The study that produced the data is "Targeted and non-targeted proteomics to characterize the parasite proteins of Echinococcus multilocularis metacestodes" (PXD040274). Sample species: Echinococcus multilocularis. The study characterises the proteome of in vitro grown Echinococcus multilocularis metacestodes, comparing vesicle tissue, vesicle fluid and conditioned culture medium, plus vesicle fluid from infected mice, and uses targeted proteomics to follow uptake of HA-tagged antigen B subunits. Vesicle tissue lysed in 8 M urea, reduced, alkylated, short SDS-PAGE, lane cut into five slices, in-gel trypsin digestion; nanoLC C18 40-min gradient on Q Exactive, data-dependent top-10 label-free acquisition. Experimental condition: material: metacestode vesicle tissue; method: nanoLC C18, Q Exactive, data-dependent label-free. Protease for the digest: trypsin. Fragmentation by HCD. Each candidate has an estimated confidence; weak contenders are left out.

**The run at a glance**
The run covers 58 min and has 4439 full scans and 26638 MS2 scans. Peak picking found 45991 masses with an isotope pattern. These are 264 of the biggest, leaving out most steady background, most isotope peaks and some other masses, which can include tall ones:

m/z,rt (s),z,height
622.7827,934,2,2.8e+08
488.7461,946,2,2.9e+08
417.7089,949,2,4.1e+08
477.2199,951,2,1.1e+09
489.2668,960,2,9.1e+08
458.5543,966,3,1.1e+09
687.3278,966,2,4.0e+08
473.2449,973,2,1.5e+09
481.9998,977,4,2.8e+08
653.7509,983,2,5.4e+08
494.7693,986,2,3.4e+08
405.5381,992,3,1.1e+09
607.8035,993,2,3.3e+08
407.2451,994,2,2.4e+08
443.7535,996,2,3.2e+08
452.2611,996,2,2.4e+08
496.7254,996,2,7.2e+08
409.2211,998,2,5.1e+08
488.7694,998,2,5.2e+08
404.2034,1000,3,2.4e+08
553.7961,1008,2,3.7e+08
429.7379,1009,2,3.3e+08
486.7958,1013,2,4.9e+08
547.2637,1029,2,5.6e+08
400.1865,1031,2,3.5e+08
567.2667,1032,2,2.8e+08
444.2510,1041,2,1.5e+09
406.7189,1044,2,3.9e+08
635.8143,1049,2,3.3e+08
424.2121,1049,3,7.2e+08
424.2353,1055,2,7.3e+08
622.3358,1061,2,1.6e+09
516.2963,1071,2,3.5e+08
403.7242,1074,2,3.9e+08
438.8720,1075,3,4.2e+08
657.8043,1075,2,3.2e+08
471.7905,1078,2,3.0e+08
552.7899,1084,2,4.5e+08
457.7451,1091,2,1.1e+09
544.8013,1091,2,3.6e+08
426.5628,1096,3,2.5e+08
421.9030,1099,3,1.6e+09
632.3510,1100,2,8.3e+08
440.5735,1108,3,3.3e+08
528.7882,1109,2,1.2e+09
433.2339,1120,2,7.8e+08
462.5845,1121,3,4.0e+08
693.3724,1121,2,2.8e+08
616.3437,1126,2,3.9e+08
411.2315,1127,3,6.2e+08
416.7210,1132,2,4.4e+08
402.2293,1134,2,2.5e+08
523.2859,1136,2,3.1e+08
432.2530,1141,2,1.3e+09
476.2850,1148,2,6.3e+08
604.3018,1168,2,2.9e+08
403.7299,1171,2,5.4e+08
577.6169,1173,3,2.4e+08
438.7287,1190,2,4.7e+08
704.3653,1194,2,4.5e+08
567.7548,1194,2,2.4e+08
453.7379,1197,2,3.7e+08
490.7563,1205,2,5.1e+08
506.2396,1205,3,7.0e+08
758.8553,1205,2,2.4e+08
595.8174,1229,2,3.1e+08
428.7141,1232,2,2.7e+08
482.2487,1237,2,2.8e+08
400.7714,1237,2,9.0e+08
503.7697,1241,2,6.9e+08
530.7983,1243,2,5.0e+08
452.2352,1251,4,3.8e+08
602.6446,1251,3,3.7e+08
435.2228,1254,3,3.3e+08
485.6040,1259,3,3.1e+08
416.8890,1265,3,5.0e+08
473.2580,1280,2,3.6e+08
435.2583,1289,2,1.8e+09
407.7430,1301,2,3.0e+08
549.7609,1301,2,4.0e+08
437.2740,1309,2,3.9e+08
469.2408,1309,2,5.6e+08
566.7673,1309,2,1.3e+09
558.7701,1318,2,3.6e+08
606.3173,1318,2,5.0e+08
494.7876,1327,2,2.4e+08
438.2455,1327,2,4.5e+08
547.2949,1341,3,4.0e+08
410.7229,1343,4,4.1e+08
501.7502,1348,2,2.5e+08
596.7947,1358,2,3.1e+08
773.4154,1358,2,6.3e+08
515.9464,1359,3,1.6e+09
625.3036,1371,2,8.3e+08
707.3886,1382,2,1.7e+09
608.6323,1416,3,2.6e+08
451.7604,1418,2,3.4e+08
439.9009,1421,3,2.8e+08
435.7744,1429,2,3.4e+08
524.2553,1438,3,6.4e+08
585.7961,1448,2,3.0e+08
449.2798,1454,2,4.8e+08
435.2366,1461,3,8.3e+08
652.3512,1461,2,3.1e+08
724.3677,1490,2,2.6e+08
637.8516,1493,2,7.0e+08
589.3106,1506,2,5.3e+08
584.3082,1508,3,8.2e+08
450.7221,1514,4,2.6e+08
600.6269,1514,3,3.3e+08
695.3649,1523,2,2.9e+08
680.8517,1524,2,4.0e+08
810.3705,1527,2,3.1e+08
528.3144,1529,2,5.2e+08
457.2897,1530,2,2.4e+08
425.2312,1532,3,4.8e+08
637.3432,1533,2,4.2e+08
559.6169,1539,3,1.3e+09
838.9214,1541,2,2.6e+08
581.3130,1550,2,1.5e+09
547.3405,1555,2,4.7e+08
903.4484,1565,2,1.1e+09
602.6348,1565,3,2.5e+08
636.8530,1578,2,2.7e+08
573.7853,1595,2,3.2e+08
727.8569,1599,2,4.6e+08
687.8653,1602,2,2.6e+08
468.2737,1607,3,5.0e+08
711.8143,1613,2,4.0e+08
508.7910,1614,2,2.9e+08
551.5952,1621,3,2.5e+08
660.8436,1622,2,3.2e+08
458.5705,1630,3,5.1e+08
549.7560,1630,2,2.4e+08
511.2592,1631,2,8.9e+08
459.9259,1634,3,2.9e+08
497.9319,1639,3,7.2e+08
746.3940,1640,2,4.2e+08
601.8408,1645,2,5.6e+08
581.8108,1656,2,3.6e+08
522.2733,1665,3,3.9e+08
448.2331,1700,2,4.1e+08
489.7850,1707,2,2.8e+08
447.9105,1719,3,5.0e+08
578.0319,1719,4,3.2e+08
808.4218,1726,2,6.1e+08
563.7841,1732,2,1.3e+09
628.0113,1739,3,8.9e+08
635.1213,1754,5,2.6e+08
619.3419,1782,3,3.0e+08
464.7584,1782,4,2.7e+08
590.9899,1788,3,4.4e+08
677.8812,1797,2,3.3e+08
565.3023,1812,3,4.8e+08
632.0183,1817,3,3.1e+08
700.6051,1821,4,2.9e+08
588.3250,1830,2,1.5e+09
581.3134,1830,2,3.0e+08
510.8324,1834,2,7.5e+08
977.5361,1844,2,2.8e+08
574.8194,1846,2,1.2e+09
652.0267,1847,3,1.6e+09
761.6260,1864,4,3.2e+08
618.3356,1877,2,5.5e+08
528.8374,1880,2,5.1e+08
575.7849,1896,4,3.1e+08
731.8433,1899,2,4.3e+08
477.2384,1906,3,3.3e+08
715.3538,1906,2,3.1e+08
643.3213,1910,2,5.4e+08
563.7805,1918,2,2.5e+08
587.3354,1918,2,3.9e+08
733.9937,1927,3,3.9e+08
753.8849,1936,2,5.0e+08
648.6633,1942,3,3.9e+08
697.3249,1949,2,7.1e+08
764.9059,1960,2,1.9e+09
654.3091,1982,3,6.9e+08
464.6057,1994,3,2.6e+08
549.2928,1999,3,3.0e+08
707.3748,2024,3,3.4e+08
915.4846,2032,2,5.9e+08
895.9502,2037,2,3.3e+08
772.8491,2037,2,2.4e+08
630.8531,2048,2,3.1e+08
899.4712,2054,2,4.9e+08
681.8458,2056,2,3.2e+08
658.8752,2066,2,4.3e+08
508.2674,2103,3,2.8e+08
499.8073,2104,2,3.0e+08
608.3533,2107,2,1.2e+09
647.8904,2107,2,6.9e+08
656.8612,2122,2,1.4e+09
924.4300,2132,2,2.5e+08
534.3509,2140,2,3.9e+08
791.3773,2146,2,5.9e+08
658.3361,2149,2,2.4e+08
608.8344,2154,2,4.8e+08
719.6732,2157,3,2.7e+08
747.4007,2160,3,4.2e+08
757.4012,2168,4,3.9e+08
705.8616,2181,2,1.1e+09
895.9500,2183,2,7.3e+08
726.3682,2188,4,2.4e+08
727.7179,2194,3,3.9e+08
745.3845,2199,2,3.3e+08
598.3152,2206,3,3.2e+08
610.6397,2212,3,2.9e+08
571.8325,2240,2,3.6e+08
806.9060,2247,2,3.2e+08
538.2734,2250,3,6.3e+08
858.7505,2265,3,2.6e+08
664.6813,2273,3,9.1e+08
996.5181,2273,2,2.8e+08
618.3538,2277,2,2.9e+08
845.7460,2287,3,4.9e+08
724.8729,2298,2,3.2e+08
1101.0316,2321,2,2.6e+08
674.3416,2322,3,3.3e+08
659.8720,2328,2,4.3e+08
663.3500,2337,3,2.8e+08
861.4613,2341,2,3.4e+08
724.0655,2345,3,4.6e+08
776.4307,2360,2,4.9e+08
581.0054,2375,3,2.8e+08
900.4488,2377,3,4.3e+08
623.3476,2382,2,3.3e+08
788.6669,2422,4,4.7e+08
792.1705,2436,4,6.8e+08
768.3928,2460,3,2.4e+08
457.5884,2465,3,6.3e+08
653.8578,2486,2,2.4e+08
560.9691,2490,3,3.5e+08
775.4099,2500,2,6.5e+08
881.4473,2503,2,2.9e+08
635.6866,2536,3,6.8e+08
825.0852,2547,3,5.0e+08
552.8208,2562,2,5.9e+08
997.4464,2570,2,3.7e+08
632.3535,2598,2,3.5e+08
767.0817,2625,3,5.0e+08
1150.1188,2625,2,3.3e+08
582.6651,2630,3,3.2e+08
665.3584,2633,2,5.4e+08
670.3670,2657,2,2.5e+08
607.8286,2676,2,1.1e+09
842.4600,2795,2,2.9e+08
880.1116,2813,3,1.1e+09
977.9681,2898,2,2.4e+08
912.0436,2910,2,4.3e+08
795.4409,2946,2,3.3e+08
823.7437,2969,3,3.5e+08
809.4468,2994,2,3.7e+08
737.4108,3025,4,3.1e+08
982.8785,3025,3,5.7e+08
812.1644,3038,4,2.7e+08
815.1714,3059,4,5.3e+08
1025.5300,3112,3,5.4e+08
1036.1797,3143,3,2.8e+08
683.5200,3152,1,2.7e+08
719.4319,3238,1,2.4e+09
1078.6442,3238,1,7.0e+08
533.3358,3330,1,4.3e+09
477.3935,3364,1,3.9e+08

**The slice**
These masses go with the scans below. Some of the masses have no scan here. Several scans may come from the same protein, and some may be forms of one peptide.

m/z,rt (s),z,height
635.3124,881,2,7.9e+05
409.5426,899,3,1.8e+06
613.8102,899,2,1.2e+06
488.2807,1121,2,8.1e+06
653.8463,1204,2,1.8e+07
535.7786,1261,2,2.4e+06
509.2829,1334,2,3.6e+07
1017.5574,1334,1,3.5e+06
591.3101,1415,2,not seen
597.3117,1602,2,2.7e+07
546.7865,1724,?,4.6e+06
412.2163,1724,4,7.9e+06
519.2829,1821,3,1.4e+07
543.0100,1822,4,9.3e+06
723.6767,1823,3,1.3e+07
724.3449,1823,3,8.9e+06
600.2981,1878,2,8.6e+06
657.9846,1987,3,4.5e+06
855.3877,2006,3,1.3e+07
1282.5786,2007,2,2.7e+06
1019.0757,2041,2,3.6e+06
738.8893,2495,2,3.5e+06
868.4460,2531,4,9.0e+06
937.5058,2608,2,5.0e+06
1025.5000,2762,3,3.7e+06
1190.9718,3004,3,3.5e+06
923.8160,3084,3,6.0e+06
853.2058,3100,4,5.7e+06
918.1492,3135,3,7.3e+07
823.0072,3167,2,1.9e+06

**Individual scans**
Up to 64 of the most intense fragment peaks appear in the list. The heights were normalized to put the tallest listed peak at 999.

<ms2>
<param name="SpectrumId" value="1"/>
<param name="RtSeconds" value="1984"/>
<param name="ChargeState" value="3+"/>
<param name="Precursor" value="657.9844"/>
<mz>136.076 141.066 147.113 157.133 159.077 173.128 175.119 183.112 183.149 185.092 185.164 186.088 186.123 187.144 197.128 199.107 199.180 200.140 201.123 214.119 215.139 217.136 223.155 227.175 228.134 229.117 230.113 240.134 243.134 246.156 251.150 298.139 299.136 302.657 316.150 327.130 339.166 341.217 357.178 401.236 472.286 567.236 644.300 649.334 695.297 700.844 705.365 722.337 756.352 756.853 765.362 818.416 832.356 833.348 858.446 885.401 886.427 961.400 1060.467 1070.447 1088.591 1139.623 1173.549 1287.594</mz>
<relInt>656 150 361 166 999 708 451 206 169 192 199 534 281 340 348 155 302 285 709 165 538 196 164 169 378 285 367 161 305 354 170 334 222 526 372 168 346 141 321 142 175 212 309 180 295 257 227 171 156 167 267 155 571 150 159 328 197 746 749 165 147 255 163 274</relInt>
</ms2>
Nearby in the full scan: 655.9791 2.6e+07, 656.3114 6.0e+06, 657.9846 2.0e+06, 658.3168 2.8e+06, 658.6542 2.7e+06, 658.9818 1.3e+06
Top hit: SAANVEINIVEHQMTC[Carbamidomethyl]R
Confidence: 99%
Ions assigned:
b2 159.077
y8 1060.467
y7 961.400
y6 832.356
y1 175.119
b3 230.113
internal EIN-H2O 339.166
internal EIN 357.178
y10 2+ 644.300
y5 695.297
y10 1287.594
y12 2+ 765.362
y11 2+ 700.844
y4 567.236
b4-NH3 327.130
y12-NH3 2+ 756.853
y9 1173.549
y12-H2O 2+ 756.352
b2-H2O 141.066
internal INI 341.217

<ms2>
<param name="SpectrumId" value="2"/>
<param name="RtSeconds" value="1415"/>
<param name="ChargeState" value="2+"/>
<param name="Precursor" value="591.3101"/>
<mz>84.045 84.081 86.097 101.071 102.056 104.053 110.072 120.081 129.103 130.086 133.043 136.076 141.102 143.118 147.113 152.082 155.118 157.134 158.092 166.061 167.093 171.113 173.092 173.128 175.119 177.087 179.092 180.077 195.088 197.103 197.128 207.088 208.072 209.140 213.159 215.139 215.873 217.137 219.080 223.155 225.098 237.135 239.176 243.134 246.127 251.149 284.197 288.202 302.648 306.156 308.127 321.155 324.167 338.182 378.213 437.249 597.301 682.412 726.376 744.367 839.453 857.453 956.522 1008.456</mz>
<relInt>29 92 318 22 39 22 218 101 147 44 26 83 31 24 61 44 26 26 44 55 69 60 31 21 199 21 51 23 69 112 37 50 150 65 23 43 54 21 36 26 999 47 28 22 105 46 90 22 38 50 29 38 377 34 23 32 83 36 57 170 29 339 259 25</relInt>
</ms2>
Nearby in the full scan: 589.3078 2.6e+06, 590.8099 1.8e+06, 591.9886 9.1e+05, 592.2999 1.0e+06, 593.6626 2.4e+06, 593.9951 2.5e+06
Top hit: SHVLFSTAYR selected as M+1
Confidence: 99%
Ions assigned:
b2 225.098
b3 324.167
y7 857.453
immonium L/I 86.097
y8 956.522
immonium H 110.072
y1 175.119
y6 744.367
a2 197.103
immonium F 120.081
immonium Y 136.076
y5 597.301
internal HV-CO 209.140
b3-H2O 306.156
b2-H2O 207.088
internal HV 237.135
y1-NH3 158.092
y2-NH3 321.155
y2 338.182
b4 437.249
internal TA 173.092
internal VL 213.159

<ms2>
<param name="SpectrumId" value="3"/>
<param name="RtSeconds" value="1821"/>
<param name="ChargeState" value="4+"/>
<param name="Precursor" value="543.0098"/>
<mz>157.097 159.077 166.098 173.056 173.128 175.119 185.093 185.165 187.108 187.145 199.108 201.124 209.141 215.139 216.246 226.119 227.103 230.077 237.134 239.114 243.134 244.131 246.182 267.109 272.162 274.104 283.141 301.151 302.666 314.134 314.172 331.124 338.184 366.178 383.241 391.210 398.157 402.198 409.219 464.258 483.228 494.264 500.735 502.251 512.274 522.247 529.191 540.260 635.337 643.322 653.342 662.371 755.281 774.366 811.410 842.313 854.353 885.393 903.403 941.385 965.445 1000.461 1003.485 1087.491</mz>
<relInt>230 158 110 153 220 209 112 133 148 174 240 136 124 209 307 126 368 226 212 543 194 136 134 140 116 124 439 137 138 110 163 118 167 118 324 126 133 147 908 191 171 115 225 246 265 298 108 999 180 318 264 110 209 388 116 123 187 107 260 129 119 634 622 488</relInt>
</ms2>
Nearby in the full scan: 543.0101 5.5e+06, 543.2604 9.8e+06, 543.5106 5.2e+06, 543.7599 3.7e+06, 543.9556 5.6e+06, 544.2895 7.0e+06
Top hit: HTVAMLTGDGVSPEMMEHVK
Confidence: 99%
Ions assigned:
b5 540.260
b4 409.219
y8 1000.461
b2 239.114
y9 1087.491
y6 774.366
internal PE 227.103
y3 383.241
y5 643.322
b5-H2O 522.247
b6 653.342
y7 903.403
internal PE-CO 199.108
internal GV 157.097
internal GDG 230.077
y8 2+ 500.735
internal TV-CO 173.128
internal HV 237.134
internal LT 215.139
internal PEMMEH 755.281
b6-H2O 635.337
internal LT-CO 187.145
b10-H2O 2+ 483.228
b3 338.184
internal TG 159.077
internal GD 173.056
internal VS 187.108
internal EH 267.109
internal TV 201.124
internal GVS 244.131
y2 246.182
internal GVS-H2O 226.119
b4-H2O 391.210
internal HV-CO 209.141
internal TGD 274.104
b10-H2O 965.445
internal EHV 366.178
internal TGDG 331.124
internal TVA 272.162
b8 811.410
y4-H2O 494.264
internal SP 185.093
internal SPE 314.134
internal MMEH 529.191
y7-H2O 885.393

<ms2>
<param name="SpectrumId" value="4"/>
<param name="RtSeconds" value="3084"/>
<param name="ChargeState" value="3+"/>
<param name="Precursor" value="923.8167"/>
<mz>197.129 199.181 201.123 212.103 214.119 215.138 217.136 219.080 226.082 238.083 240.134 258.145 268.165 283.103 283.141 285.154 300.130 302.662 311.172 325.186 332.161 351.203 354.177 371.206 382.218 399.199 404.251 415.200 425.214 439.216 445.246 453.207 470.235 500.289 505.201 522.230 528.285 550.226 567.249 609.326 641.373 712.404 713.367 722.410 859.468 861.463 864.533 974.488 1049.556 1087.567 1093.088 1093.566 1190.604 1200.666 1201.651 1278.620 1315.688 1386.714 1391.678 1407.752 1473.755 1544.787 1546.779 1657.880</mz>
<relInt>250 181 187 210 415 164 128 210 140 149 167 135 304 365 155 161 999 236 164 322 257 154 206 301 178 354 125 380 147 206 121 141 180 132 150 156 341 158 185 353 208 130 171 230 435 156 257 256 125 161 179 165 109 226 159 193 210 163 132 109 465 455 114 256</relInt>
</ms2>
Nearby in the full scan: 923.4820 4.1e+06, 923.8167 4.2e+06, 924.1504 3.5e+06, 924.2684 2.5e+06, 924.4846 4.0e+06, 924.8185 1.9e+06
Top hit: GQNVANPVAM[Oxidation]LLASADLLDHLGLYEK selected as M+1
Confidence: 98%
Ions assigned:
b3 300.130
y13 1473.755
y14 1544.787
y7 859.468
internal NV 214.119
internal PVAM[Oxidation] 415.200
b3-NH3 283.103
b4 399.199
y5 609.326
internal PVAM[Oxidation]L 528.285
internal PVA 268.165
a4 371.206
internal AM[Oxidation]L 332.161
y8 974.488
y15 1657.880
internal PV 197.129
y6 722.410
y10 1200.666
internal NP 212.103
internal AM[Oxidation] 219.080
y11 1315.688
y3 439.216
b6-NH3 567.249
b5 470.235
y20 2+ 1093.088
b11-H2O 1093.566
internal NPV 311.172
y12 1386.714
y9 1087.567
internal NVA 285.154
internal ANP 283.141
b5-NH3 453.207
y2-H2O 258.145
internal AM[Oxidation]LL 445.246

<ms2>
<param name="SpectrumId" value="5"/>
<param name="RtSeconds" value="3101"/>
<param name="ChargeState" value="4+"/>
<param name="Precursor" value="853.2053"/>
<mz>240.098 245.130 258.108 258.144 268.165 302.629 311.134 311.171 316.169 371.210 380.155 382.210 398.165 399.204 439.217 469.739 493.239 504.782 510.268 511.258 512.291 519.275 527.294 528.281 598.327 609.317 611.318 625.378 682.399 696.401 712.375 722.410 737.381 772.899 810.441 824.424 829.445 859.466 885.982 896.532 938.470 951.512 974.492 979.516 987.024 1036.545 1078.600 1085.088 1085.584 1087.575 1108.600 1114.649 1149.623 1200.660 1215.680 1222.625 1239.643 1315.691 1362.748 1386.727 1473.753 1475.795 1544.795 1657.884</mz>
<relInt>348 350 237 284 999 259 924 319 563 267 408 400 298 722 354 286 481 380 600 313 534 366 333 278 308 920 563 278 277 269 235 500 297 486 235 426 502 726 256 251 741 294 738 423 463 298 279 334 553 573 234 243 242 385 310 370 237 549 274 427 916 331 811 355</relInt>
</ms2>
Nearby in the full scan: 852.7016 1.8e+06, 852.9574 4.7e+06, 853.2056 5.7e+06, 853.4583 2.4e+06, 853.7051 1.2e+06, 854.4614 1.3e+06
Top hit: QAQSLKGQNVANPVAMLLASADLLDHLGLYEK selected as M+2
Confidence: 95%
Ions assigned:
internal PVA 268.165
b3-NH3 311.134
y5 609.317
y13 1473.753
y14 1544.795
b9-NH3 938.470
y8 974.492
y7 859.466
internal PVAM 399.204
b5-H2O 510.268
y9 1087.575
b12-H2O 2+ 611.318
internal AML 316.169
y20 2+ iso1 1085.584
y11 1315.691
internal PVAML 512.291
y15 2+ 829.445
y6 722.410
y14 2+ 772.899
y18 2+ 987.024
y12 1386.727
b8-NH3 824.424
internal VANP 382.210
y10 1200.660
b12-NH3 1222.625
b10-NH3 2+ 519.275
y15 1657.884
y3 439.217
internal ML 245.130
y20 2+ 1085.088
internal NPV 311.171
b4-NH3 398.165
y19 2+ 1036.545
y13 2+ 737.381
y17 2+ 951.512
b9-NH3 2+ 469.739
y2-H2O 258.144
b5 528.281
internal PVAMLL 625.378
y16 2+ 885.982
b12 1239.643

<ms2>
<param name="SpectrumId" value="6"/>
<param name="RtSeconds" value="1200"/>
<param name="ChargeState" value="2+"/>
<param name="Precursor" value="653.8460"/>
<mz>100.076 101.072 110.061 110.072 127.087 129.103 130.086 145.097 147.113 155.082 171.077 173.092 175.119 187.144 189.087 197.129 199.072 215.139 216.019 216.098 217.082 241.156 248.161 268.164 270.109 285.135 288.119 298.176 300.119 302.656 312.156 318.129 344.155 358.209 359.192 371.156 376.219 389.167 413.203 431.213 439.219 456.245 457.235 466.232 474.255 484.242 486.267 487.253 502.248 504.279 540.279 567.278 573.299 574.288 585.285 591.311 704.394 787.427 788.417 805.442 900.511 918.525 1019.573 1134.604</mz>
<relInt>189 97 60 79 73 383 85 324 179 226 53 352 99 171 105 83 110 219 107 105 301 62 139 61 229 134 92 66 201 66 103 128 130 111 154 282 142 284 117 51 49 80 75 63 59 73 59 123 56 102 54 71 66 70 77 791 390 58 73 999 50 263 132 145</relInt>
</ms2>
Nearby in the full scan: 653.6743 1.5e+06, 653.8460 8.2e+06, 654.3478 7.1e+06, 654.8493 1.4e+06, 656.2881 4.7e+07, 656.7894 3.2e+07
Top hit: ATDTLTISQQTK
Confidence: 99%
Ions assigned:
y7 805.442
y5 591.311
y6 704.394
y1-H2O 129.103
b2 173.092
a2 145.097
internal TD 217.082
b4 389.167
b4-H2O 371.156
y8 918.525
b3-H2O 270.109
b2-H2O 155.082
internal TL 215.139
internal TDT-H2O 300.119
y1 147.113
internal TL-CO 187.144
y3-NH3 359.192
y10 1134.604
y3 376.219
y2 248.161
y9 1019.573
internal SQQ 344.155
internal TDT 318.129
y4-NH3 487.253
y3-H2O 358.209
internal TD-H2O 199.072
internal TD-CO 189.087
internal SQ 216.098
y4 504.279
immonium Q 101.072
b3 288.119
y1-NH3 130.086
internal TL-H2O 197.129
b6-H2O 585.285
y7-NH3 788.417
b5-H2O 484.242
y5-NH3 574.288
y5-H2O 573.299
a5 474.255
y4-H2O 486.267
y7-H2O 787.427
b5 502.248
internal TDTL 431.213
y8-H2O 900.511

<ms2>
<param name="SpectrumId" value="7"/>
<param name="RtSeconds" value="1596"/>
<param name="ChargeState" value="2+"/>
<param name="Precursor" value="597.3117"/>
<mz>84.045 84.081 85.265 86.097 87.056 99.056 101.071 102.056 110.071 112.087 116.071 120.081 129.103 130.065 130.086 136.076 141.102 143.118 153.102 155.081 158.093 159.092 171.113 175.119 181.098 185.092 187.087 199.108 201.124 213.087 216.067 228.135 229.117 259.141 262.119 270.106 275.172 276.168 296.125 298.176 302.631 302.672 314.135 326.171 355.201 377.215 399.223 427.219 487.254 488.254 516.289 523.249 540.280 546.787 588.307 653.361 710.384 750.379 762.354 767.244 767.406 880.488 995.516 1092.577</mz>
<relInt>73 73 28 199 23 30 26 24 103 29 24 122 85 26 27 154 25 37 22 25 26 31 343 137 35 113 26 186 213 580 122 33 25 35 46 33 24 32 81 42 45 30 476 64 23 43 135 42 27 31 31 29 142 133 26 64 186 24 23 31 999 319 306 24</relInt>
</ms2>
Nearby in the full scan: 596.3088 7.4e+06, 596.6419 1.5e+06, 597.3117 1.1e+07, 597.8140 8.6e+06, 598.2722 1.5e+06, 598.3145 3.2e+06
Top hit: TPDIGGIYTTR
Confidence: 99%
Ions assigned:
y7 767.406
internal PD 213.087
b3 314.135
a2 171.113
y8 880.488
y9 995.516
internal DI-CO 201.124
immonium L/I 86.097
b2 199.108
y6 710.384
immonium Y 136.076
y4 540.280
y1 175.119
a4 399.223
y10 2+ 546.787
internal PD-CO 185.092
b3-H2O 296.125
y5 653.361
internal PDI 326.171
y3 377.215
b4 427.219
y2-NH3 259.141
b2-H2O 181.098
internal IGG 228.135
y2 276.168
immonium R-NH3 112.087
b6-H2O 523.249
y1-NH3 158.093
precursor-H2O 2+ 588.307
internal DI 229.117
y10 1092.577
y7-NH3 750.379

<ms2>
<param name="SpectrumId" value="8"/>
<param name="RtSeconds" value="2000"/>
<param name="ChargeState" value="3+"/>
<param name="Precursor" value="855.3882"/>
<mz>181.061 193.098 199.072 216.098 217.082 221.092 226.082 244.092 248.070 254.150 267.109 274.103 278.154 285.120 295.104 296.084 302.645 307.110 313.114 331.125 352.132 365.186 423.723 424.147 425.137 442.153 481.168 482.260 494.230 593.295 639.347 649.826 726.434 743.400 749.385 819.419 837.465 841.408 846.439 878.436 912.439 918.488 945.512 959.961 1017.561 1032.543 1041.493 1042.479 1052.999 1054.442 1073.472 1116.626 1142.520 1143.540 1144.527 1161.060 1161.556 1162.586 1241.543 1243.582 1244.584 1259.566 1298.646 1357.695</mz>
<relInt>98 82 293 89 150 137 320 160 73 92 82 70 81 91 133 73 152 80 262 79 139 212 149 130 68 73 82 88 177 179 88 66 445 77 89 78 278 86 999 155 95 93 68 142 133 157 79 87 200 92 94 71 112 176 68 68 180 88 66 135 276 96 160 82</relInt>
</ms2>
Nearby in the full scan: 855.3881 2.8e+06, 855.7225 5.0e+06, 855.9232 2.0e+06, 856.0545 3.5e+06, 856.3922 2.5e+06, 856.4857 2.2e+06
Top hit: ENSEGEYSQLEHESVPGVVESMK
Confidence: 99%
Ions assigned:
y8 846.439
b2-H2O 226.082
internal SE-H2O 199.072
b3-H2O 313.114
y3 365.186
y19 2+ 1052.999
y5 593.295
y4 494.230
y12 1298.646
b2 244.092
y10 1032.543
y16 2+ 878.436
internal SE 217.082
y8 2+ 423.723
y17 2+ 959.961
internal VPG 254.150
y7 749.385
a2 216.098
internal PGVVE 482.260
internal EH 267.109
y2 278.154
b3 331.125
b4-H2O 442.153
internal SEG 274.103
y9 945.512
y12 2+ 649.826

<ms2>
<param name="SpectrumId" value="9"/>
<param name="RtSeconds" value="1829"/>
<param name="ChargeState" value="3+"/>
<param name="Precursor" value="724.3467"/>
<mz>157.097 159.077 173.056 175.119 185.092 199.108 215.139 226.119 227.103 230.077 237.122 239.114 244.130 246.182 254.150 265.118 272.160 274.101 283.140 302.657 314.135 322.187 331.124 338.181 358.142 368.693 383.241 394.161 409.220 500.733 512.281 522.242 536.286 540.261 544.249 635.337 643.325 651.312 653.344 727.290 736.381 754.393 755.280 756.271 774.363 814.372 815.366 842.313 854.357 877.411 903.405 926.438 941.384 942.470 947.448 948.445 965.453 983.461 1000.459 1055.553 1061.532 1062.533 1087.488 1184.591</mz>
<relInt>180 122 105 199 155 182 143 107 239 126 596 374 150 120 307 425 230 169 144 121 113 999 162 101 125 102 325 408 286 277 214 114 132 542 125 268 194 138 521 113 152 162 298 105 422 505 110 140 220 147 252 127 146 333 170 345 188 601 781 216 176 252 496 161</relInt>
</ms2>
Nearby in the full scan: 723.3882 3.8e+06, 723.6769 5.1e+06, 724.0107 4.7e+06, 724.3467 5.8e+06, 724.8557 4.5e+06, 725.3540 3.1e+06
Top hit: HTVAMLTGDGVSPEMMEHVK selected as M+2
Confidence: 99%
Ions assigned:
y8 1000.459
b10 983.461
b5 540.261
b6 653.344
y9 1087.488
y6 774.363
b2 239.114
y3 383.241
internal TVA-H2O 254.150
internal PEMMEH 755.280
b4 409.220
y8 2+ 500.733
b6-H2O 635.337
y7 903.405
internal PE 227.103
internal TVA 272.160
y4 512.281
y5 643.325
b10-H2O 965.453
internal PE-CO 199.108
internal GV 157.097
internal TGD 274.101
internal TGDG 331.124
b7 754.393
internal SP 185.092
b7-H2O 736.381
internal GVS 244.130
internal LT 215.139
b9 926.438
internal GDG 230.077
internal PEM 358.142
y9 2+ 544.249
internal TG 159.077
y2 246.182
internal SPE 314.135
internal GVS-H2O 226.119
internal GD 173.056
b7-H2O 2+ 368.693
b3 338.181

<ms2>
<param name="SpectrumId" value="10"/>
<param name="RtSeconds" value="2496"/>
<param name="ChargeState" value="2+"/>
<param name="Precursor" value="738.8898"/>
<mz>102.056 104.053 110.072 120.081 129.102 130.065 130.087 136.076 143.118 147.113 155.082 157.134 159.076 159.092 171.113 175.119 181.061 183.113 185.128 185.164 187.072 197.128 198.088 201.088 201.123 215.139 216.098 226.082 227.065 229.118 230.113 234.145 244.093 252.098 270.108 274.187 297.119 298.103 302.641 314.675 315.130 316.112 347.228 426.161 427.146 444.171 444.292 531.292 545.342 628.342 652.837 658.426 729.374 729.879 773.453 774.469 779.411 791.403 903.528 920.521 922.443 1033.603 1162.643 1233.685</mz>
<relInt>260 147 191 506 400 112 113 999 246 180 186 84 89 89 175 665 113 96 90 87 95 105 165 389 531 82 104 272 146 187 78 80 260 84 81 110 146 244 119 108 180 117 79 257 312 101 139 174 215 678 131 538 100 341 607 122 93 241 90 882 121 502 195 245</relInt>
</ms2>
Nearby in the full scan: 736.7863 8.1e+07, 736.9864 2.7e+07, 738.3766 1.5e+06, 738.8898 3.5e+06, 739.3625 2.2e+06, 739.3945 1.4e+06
Top hit: QDAELFDLTAVVR
Confidence: 99%
Ions assigned:
y8 920.521
y1 175.119
y7 773.453
y6 658.426
immonium F 120.081
y9 1033.603
internal AE 201.088
precursor-H2O 2+ 729.879
b4-NH3 427.146
b2-H2O 226.082
immonium E 102.056
b2 244.093
b4-H2O 426.161
internal AV-CO 143.118
y11 1233.685
b3-NH3 298.103
y5 545.342
y10 1162.643
b3 315.130
internal AV 171.113
b2-NH3 227.065
b3-H2O 297.119
y4 444.292
internal DAE 316.112
y2 274.187
internal LT-H2O 197.128
a2 216.098
b4 444.171
internal DA 187.072
internal DA-CO 159.076
internal LT 215.139
Another precursor seems to contribute: DLYSNVVLSGGSTMYPGIADR, charge 3, m/z 739.03; its peaks: b2 229.118, y5 531.292, y6 628.342, y7 791.403, y8 922.443

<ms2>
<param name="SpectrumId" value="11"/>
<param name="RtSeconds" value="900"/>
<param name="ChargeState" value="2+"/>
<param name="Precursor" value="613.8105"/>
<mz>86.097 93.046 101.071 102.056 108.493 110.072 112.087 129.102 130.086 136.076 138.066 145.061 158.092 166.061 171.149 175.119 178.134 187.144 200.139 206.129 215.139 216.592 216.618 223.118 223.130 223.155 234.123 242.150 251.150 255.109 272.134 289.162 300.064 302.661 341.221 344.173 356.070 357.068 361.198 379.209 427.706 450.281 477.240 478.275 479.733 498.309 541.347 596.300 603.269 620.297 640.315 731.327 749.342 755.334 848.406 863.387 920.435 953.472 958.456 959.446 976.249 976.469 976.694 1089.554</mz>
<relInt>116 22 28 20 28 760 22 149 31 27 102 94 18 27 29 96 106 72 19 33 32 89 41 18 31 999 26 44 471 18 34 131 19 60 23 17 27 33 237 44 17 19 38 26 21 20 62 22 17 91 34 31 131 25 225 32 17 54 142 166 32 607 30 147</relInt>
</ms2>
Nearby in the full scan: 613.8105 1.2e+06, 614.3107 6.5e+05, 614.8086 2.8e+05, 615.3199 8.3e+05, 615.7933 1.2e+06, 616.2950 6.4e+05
Top hit: HIQVETTENR
Confidence: 99%
Ions assigned:
a2 223.155
immonium H 110.072
y8 976.469
b2 251.150
b3-H2O 361.198
y7 848.406
y8-NH3 959.446
y9 1089.554
y8-H2O 958.456
y6 749.342
y2 289.162
immonium L/I 86.097
y1 175.119
y5 620.297
b3 379.209
internal IQ 242.150
y2-NH3 272.134
y6-H2O 731.327
immonium Q 101.071
b4 478.275
internal IQV 341.221
immonium R-NH3 112.087
y8-H2O 2+ 479.733
immonium E 102.056
a4 450.281
y1-NH3 158.092
y5-NH3 603.269

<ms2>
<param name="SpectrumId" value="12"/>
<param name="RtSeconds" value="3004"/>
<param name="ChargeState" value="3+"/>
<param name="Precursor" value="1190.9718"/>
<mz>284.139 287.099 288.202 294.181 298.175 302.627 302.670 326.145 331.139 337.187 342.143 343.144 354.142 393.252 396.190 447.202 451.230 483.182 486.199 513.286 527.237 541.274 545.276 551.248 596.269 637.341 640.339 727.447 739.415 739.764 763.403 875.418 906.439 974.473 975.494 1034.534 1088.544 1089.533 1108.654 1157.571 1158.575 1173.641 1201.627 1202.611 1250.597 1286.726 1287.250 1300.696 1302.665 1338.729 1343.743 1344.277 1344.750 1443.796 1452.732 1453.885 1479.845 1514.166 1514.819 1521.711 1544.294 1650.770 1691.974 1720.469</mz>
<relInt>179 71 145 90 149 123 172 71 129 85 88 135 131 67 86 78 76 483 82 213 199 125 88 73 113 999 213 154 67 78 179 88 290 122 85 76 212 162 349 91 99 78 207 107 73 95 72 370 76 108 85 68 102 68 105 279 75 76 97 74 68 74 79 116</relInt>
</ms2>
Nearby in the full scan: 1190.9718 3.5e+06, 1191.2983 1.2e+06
Top hit: none found

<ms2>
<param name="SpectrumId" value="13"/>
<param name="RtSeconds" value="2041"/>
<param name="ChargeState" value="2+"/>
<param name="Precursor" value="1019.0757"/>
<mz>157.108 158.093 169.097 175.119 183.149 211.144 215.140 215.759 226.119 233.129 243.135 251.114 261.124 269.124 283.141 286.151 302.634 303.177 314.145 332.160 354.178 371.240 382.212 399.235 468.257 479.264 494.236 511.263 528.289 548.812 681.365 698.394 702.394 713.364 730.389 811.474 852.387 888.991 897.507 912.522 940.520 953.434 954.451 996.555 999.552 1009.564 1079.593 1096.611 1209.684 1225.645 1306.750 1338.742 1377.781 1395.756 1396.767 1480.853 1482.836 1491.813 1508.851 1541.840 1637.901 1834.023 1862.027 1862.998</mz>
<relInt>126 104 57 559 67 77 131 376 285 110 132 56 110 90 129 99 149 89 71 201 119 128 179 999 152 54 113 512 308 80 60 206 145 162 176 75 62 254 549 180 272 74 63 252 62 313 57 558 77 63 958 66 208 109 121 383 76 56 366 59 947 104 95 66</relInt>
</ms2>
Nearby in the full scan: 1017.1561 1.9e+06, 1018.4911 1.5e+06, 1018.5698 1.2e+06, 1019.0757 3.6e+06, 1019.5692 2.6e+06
Top hit: LERPYAPLPSTLGLPQGAR selected as M+1
Confidence: 90%
Ions assigned:
b3 399.235
y13 1306.750
y16 1637.901
y1 175.119
y11 1096.611
y17 2+ 897.507
y5-NH3 511.263
a14 1480.853
b14 1508.851
precursor-H2O 2+ 1009.564
y5 528.289
internal PQ 226.119
b8 940.520
y17-NH3 2+ 888.991
y14 1377.781
y7 698.394
internal PYA 332.160
y9 912.522
b3-NH3 382.212
b6 730.389
b6-NH3 713.364
a6 702.394
b2 243.135
a2 215.140
internal PQG 283.141
a3 371.240
y1-H2O 157.108
b13 iso1 1396.767
internal PQGA 354.178
internal PY-CO 233.129
internal PY 261.124
b13 1395.756
y1-NH3 158.093
a18 1834.023
y3-NH3 286.151
b18 1862.027
y3 303.177
y11 2+ 548.812
y12 1209.684
internal PL 211.144
y8 811.474
internal PL-CO 183.149
b12 1338.742
b11 1225.645
y10 999.552
y7-NH3 681.365
y11-NH3 1079.593
internal AP 169.097
b14-NH3 1491.813
b4-NH3 479.264

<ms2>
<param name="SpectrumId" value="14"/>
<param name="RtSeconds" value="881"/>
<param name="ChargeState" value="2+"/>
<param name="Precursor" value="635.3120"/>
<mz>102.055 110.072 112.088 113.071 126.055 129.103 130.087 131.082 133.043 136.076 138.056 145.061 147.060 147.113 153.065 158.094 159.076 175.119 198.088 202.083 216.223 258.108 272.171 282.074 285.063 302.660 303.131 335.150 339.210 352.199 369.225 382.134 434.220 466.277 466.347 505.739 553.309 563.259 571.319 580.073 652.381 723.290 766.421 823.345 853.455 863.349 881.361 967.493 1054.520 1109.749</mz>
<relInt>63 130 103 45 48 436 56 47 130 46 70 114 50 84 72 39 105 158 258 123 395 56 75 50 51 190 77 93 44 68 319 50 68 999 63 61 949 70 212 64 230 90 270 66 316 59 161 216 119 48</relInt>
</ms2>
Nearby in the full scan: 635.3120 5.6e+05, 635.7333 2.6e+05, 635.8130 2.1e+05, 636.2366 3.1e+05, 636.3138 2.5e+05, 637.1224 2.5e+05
Top hit: GSASNSNVSPPPR
Confidence: 99%
Ions assigned:
y4 466.277
y5 553.309
y3 369.225
y8 853.455
y7 766.421
b3-H2O 198.088
y6 652.381
y9 967.493
y1 175.119
internal SN 202.083
y10 1054.520
b2 145.061
internal SA 159.076
immonium R-NH3 112.088
b4 303.131
y2 272.171
y3-NH3 352.199
internal SA-CO 131.082
y1-NH3 158.094

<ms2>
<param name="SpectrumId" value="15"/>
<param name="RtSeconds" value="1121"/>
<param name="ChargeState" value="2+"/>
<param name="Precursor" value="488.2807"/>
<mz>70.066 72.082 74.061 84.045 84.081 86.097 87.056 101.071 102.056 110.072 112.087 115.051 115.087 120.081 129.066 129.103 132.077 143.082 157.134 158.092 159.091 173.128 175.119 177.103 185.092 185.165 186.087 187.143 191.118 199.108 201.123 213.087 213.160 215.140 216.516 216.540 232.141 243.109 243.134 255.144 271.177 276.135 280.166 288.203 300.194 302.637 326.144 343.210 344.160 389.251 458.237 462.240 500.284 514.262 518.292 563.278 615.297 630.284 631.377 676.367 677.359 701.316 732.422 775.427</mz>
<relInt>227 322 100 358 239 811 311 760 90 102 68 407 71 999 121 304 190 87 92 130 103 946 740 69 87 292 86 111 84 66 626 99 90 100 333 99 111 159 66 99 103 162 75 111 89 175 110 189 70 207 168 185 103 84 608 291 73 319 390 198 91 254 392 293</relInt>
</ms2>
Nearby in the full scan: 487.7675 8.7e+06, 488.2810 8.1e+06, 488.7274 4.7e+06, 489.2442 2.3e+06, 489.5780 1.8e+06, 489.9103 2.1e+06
Top hit: TVVITTEGR
Confidence: 90%
Ions assigned:
a2 173.128
immonium L/I 86.097
y1 175.119
b2 201.123
immonium E-H2O 84.045
immonium V 72.082
y7 775.427
y5 563.278
y6 676.367
y1-NH3 158.092
y2 232.141
a1 74.061
immonium E 102.056
b3 300.194
y3-NH3 344.160
immonium R-NH3 112.087
Another precursor seems to contribute: GGQTIETIR, charge 2, m/z 487.77; its peaks: b2 115.051, b3 243.109, y2 288.203, y3 389.251, y4 518.292, y5 631.377, y6 732.422

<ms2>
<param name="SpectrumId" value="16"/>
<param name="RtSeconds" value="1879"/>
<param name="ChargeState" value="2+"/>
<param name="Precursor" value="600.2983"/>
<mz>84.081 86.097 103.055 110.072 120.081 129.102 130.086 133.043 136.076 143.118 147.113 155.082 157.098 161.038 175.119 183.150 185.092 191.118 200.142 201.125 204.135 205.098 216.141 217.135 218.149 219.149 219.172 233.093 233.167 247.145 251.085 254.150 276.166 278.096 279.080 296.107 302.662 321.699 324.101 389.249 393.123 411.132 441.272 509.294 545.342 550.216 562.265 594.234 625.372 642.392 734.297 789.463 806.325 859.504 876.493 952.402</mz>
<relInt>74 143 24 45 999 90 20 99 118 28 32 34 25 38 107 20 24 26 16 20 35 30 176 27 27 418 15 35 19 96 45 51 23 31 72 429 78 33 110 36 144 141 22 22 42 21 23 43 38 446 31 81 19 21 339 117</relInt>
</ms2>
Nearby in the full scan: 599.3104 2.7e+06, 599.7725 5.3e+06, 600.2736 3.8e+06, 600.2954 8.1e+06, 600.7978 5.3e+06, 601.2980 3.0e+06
Top hit: C[Carbamidomethyl]YSFPGVITR
Confidence: 99%
Ions assigned:
immonium F 120.081
y6 642.392
a2 296.107
y8 876.493
b3-H2O 393.123
immonium L/I 86.097
b3 411.132
immonium Y 136.076
b2 324.101
y1 175.119
a1 133.043
internal GV-CO 129.102
y7 789.463
internal PGV 254.150
y5 545.342
y6-NH3 625.372
y3 389.249
internal PG 155.082
y6 2+ 321.699
internal GV 157.098
y2 276.166

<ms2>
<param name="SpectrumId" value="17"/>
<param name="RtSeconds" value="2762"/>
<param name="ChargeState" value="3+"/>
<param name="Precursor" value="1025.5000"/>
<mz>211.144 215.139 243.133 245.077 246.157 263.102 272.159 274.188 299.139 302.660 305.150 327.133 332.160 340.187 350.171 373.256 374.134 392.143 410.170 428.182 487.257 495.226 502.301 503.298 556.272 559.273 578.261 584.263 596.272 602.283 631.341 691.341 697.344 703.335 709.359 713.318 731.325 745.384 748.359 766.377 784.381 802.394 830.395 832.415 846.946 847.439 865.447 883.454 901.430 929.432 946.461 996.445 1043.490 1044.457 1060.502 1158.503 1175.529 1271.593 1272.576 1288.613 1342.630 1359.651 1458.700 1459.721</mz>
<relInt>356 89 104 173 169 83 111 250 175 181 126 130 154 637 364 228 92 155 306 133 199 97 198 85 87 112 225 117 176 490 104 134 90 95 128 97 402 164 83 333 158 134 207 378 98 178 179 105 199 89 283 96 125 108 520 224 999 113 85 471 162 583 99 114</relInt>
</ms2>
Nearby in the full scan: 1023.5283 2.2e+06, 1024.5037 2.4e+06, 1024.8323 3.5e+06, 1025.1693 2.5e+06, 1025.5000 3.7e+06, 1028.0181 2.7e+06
Top hit: SVYYTLGVPIEFDEVAIDNNSNEEVVR selected as M+3
Confidence: 99%
Ions assigned:
y10 1175.529
internal PIE 340.187
y12 1359.651
y9 1060.502
internal PIEFD 602.283
y11 1288.613
internal PIEFDE 731.325
y7 832.415
b3 350.171
internal PI 211.144
b7-H2O 766.377
internal YYT-H2O 410.170
y8 946.461
y2 274.188
y3 373.256
y10-NH3 1158.503
internal PIEF 487.257
y4 502.301
b8-H2O 865.447
b5-H2O 596.272
internal YY-CO 299.139
internal DE 245.077
y6 745.384
y12-NH3 1342.630
b7 784.381
internal EFD 392.143
b3-H2O 332.160
internal YYT 428.182
internal YY 327.133
b6-H2O 709.359
y11-NH3 1271.593
internal TLG 272.159
b8 883.454
y5 631.341
internal IE 243.133
b4-H2O 495.226
internal EFD-H2O 374.134
internal TL 215.139
y8-NH3 929.432
internal FD 263.102

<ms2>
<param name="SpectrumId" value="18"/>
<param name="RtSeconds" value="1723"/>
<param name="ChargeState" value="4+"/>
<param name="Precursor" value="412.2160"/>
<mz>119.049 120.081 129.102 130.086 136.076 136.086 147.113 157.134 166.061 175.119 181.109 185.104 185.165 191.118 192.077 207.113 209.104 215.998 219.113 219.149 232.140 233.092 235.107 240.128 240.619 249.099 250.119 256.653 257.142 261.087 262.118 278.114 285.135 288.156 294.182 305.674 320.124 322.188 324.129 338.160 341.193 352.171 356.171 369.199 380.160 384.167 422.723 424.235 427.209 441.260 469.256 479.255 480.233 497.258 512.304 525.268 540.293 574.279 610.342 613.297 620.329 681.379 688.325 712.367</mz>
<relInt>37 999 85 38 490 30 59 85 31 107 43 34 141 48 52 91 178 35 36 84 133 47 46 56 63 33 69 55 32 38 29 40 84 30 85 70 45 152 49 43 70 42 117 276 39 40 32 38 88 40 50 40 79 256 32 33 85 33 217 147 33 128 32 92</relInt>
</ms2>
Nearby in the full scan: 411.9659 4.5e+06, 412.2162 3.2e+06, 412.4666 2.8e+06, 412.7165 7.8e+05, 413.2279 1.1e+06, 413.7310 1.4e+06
Top hit: IAHFAFNYALQHGR selected as M+1
Confidence: 99%
Ions assigned:
immonium F 120.081
immonium Y 136.076
y3 369.199
y4 497.258
y5 610.342
internal AH 209.104
b3 322.188
y2 232.140
y6 681.379
internal AHF 356.171
y1 175.119
internal YA-CO 207.113
internal AHFA 427.209
a2 157.134
b5 540.293
internal HF 285.135
y4-NH3 480.233
y6 2+ 341.193
y5 2+ 305.674
internal NY-CO 250.119
y4-NH3 2+ 240.619
b4 469.256
internal FA-CO 191.118
internal YA 235.107
internal AH-CO 181.109
y3-NH3 352.171
a4 441.260
internal NY 278.114
internal FA 219.113
y3 2+ 185.104
y7 2+ 422.723
internal HF-CO 257.142
internal FN 262.118

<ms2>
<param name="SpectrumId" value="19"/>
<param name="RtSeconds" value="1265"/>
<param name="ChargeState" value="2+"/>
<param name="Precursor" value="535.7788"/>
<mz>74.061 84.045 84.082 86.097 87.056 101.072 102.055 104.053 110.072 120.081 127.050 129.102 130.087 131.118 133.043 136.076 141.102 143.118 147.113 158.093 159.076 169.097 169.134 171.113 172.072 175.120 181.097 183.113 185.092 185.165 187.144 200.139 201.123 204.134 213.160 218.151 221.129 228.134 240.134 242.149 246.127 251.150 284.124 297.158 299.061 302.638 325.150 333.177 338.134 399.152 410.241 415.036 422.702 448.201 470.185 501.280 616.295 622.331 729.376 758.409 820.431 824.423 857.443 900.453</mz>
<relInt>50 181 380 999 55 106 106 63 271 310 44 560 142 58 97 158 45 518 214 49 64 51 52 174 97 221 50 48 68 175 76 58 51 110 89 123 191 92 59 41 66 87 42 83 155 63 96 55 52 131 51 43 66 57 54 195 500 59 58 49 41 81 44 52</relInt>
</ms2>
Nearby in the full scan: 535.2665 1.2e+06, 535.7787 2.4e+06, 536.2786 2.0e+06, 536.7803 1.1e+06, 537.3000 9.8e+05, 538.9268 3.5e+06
Top hit: GLGNLPADDAK
Confidence: 99%
Ions assigned:
immonium L/I 86.097
y1-H2O 129.102
a2 143.118
y6 616.295
immonium K-NH3 84.082
y1 147.113
b2 171.113
y1-NH3 130.087
internal PADD 399.152
y2 218.151
b4-NH3 325.150
b3 228.134
y7 729.376
a3 200.139
y4 448.201
immonium N 87.056
y3 333.177
internal PADDA 470.185
y2-NH3 201.123
internal PAD 284.124

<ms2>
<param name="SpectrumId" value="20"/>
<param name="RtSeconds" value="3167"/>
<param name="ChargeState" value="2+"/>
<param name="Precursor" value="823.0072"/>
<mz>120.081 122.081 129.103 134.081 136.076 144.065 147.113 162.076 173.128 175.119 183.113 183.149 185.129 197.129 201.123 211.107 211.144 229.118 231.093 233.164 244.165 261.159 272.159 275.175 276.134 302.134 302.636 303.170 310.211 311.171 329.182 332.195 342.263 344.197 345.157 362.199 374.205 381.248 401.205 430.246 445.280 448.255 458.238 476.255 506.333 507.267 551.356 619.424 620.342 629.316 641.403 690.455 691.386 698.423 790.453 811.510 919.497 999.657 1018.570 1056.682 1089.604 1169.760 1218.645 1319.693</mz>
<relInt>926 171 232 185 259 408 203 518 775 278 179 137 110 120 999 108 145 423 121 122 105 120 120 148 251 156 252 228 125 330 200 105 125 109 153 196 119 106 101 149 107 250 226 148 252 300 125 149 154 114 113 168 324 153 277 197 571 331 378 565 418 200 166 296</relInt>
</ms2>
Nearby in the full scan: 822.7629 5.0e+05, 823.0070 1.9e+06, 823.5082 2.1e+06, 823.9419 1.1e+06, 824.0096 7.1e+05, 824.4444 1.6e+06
Top hit: SLAGFIGPLVALFLVK
Confidence: 99%
Ions assigned:
b2 201.123
immonium F 120.081
a2 173.128
y10 1056.682
y9 999.657
b4-H2O 311.171
y4 506.333
internal AGF 276.134
a5 448.255
y1-H2O 129.103
b5-H2O 458.238
y1 147.113
b4 329.182
y11 1169.760
b2-H2O 183.113
y6 690.455
y5 619.424
b5 476.255
internal PLV 310.211
b3 272.159
internal PLVALF 641.403
internal ALFL 445.280
internal IGPL 381.248
internal ALF 332.195
a3 244.165
Another precursor seems to contribute: EVVTEAVEVAIGAGFR, charge 2, m/z 823.94; its peaks: y1 175.119, b2 229.118, y5 507.267, b6 629.316, y7 691.386, y8 790.453, y9 919.497, y10 1018.570, y11 1089.604, y12 1218.645, y13 1319.693

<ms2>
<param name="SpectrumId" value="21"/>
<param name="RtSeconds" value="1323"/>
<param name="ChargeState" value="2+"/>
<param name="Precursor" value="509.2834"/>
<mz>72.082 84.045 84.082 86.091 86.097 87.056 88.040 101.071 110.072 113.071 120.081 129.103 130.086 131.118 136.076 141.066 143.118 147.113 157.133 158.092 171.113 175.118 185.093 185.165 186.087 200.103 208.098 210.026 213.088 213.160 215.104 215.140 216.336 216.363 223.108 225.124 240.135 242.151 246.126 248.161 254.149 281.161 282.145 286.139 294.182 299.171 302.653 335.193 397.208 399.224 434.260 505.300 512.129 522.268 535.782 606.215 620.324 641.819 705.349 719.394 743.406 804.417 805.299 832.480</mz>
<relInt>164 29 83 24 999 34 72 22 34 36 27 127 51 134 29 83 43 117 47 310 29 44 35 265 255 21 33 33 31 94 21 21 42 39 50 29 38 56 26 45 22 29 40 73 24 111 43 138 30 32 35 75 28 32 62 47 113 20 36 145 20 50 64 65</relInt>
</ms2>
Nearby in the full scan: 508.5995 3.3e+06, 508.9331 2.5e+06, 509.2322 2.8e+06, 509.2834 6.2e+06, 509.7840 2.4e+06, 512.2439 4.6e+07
Top hit: NAIVDAVSTK
Confidence: 99%
Ions assigned:
immonium L/I 86.097
a2 158.092
internal IV-CO 185.165
b2 186.087
immonium V 72.082
y7 719.394
y3 335.193
y1-H2O 129.103
y1 147.113
y6 620.324
b3 299.171
internal IV 213.160
immonium K-NH3 84.082
y5 505.300
internal VDA 286.139
immonium D 88.040
y8 832.480
y1-NH3 130.086
y2 248.161
internal AV-CO 143.118
b3-NH3 282.145
y4 434.260
a1 87.056
internal AIVD 399.224
internal AV 171.113
b3-H2O 281.161
internal VD 215.104

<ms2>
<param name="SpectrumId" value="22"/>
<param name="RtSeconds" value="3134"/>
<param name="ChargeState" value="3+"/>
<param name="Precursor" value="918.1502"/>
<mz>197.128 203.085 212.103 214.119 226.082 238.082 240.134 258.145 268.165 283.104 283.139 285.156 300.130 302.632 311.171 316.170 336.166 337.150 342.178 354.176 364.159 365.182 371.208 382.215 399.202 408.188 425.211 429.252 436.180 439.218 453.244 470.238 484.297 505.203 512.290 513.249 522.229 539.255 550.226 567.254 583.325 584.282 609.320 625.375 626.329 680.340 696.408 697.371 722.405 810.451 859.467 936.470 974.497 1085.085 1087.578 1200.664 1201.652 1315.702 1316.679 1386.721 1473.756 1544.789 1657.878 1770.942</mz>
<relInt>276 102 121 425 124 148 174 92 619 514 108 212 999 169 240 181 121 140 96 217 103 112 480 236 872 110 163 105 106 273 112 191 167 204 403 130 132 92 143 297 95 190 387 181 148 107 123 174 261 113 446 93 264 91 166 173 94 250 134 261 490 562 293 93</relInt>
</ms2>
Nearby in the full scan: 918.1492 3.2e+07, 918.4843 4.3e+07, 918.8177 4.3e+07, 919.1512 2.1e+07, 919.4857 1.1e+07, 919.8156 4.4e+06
Top hit: GQNVANPVAMLLASADLLDHLGLYEK
Confidence: 99%
Ions assigned:
b3 300.130
b4 399.202
internal PVA 268.165
y14 1544.789
b3-NH3 283.104
y13 1473.756
y7 859.467
internal NV 214.119
internal PVAML 512.290
y5 609.320
b6-NH3 567.254
y15 1657.878
internal PV 197.128
y3 439.218
y8 974.497
y6 722.405
y12 1386.721
y11 1315.702
internal NPV 311.171
internal NVA 285.156
b5 470.238
b6 584.282
internal PVAMLL 625.375
internal AML 316.170
y10 1200.664
y9 1087.578
internal NP 212.103
internal ANP 283.139
internal AMLL 429.252
internal AM 203.085
internal QNV 342.178
y16 1770.942
y2-H2O 258.145
y20 2+ 1085.085

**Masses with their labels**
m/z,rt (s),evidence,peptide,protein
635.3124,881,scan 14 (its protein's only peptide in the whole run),GSASNSNVSPPPR,5' AMP activated protein kinase subunit gamma (A0A068XXC9) (rests on one peptide)
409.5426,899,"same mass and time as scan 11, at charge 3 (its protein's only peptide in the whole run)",HIQVETTENR,YT521 B protein (A0A068XW82) (rests on one peptide)
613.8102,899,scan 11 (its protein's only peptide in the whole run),HIQVETTENR,YT521 B protein (A0A068XW82) (rests on one peptide)
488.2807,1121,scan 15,TVVITTEGR,LIN 24 Twenty four Like family member (A0A087VZN7)
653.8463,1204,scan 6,ATDTLTISQQTK,Isocitrate dehydrogenase NAD (A0A068Y0S5)
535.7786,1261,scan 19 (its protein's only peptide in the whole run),GLGNLPADDAK,Acyl-CoA-binding domain-containing protein 6 (A0A087VYW2) (rests on one peptide)
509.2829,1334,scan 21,NAIVDAVSTK,Isocitrate dehydrogenase NAD (A0A068Y0S5)
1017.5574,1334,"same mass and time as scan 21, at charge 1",NAIVDAVSTK,Isocitrate dehydrogenase NAD (A0A068Y0S5)
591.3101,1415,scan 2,SHVLFSTAYR selected as M+1,LIN 24 Twenty four Like family member (A0A087VZN7)
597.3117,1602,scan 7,TPDIGGIYTTR,Isocitrate dehydrogenase NAD (A0A068Y0S5)
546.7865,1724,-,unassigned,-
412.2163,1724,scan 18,IAHFAFNYALQHGR selected as M+1,Isocitrate dehydrogenase NAD (A0A068Y0S5)
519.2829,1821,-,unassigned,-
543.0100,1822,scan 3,HTVAMLTGDGVSPEMMEHVK,Isocitrate dehydrogenase NAD (A0A068Y0S5)
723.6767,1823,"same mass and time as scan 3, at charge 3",HTVAMLTGDGVSPEMMEHVK,Isocitrate dehydrogenase NAD (A0A068Y0S5)
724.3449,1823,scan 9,HTVAMLTGDGVSPEMMEHVK selected as M+2,Isocitrate dehydrogenase NAD (A0A068Y0S5)
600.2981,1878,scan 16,C[Carbamidomethyl]YSFPGVITR,Isocitrate dehydrogenase NAD (A0A068Y0S5)
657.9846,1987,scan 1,SAANVEINIVEHQMTC[Carbamidomethyl]R,LIN 24 Twenty four Like family member (A0A087VZN7)
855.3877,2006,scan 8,ENSEGEYSQLEHESVPGVVESMK,Isocitrate dehydrogenase NAD (A0A068Y0S5)
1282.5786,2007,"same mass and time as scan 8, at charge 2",ENSEGEYSQLEHESVPGVVESMK,Isocitrate dehydrogenase NAD (A0A068Y0S5)
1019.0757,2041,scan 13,LERPYAPLPSTLGLPQGAR selected as M+1,Isocitrate dehydrogenase NAD (A0A068Y0S5)
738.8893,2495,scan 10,QDAELFDLTAVVR,LIN 24 Twenty four Like family member (A0A087VZN7)
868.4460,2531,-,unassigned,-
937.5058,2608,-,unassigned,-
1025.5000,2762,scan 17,SVYYTLGVPIEFDEVAIDNNSNEEVVR selected as M+3,Isocitrate dehydrogenase NAD (A0A068Y0S5)
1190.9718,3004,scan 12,unassigned,-
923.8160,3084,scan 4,GQNVANPVAM[Oxidation]LLASADLLDHLGLYEK selected as M+1,Isocitrate dehydrogenase NAD (A0A068Y0S5)
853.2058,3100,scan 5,QAQSLKGQNVANPVAMLLASADLLDHLGLYEK selected as M+2,Isocitrate dehydrogenase NAD (A0A068Y0S5)
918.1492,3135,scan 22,GQNVANPVAMLLASADLLDHLGLYEK,Isocitrate dehydrogenase NAD (A0A068Y0S5)
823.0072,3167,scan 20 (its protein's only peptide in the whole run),SLAGFIGPLVALFLVK,Expressed conserved protein (A0A068Y6Y3) (rests on one peptide)

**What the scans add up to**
- Scans 1, 2, 10 and 15: 4 peptides of LIN 24 Twenty four Like family member (EmuJ_000170700, A0A087VZN7). These scans cover residues 23-35, 94-103, 187-203 and 267-275 of its 298 residues.
- Scans 3, 4, 5, 6, 7, 8, 9, 13, 16, 17, 18, 21 and 22: 11 peptides of Isocitrate dehydrogenase NAD (EmuJ_000537000, A0A068Y0S5). These scans cover residues 26-56, 68-114, 157-166, 177-199, 209-222, 322-353, 359-368 and 372-382 of its 398 residues.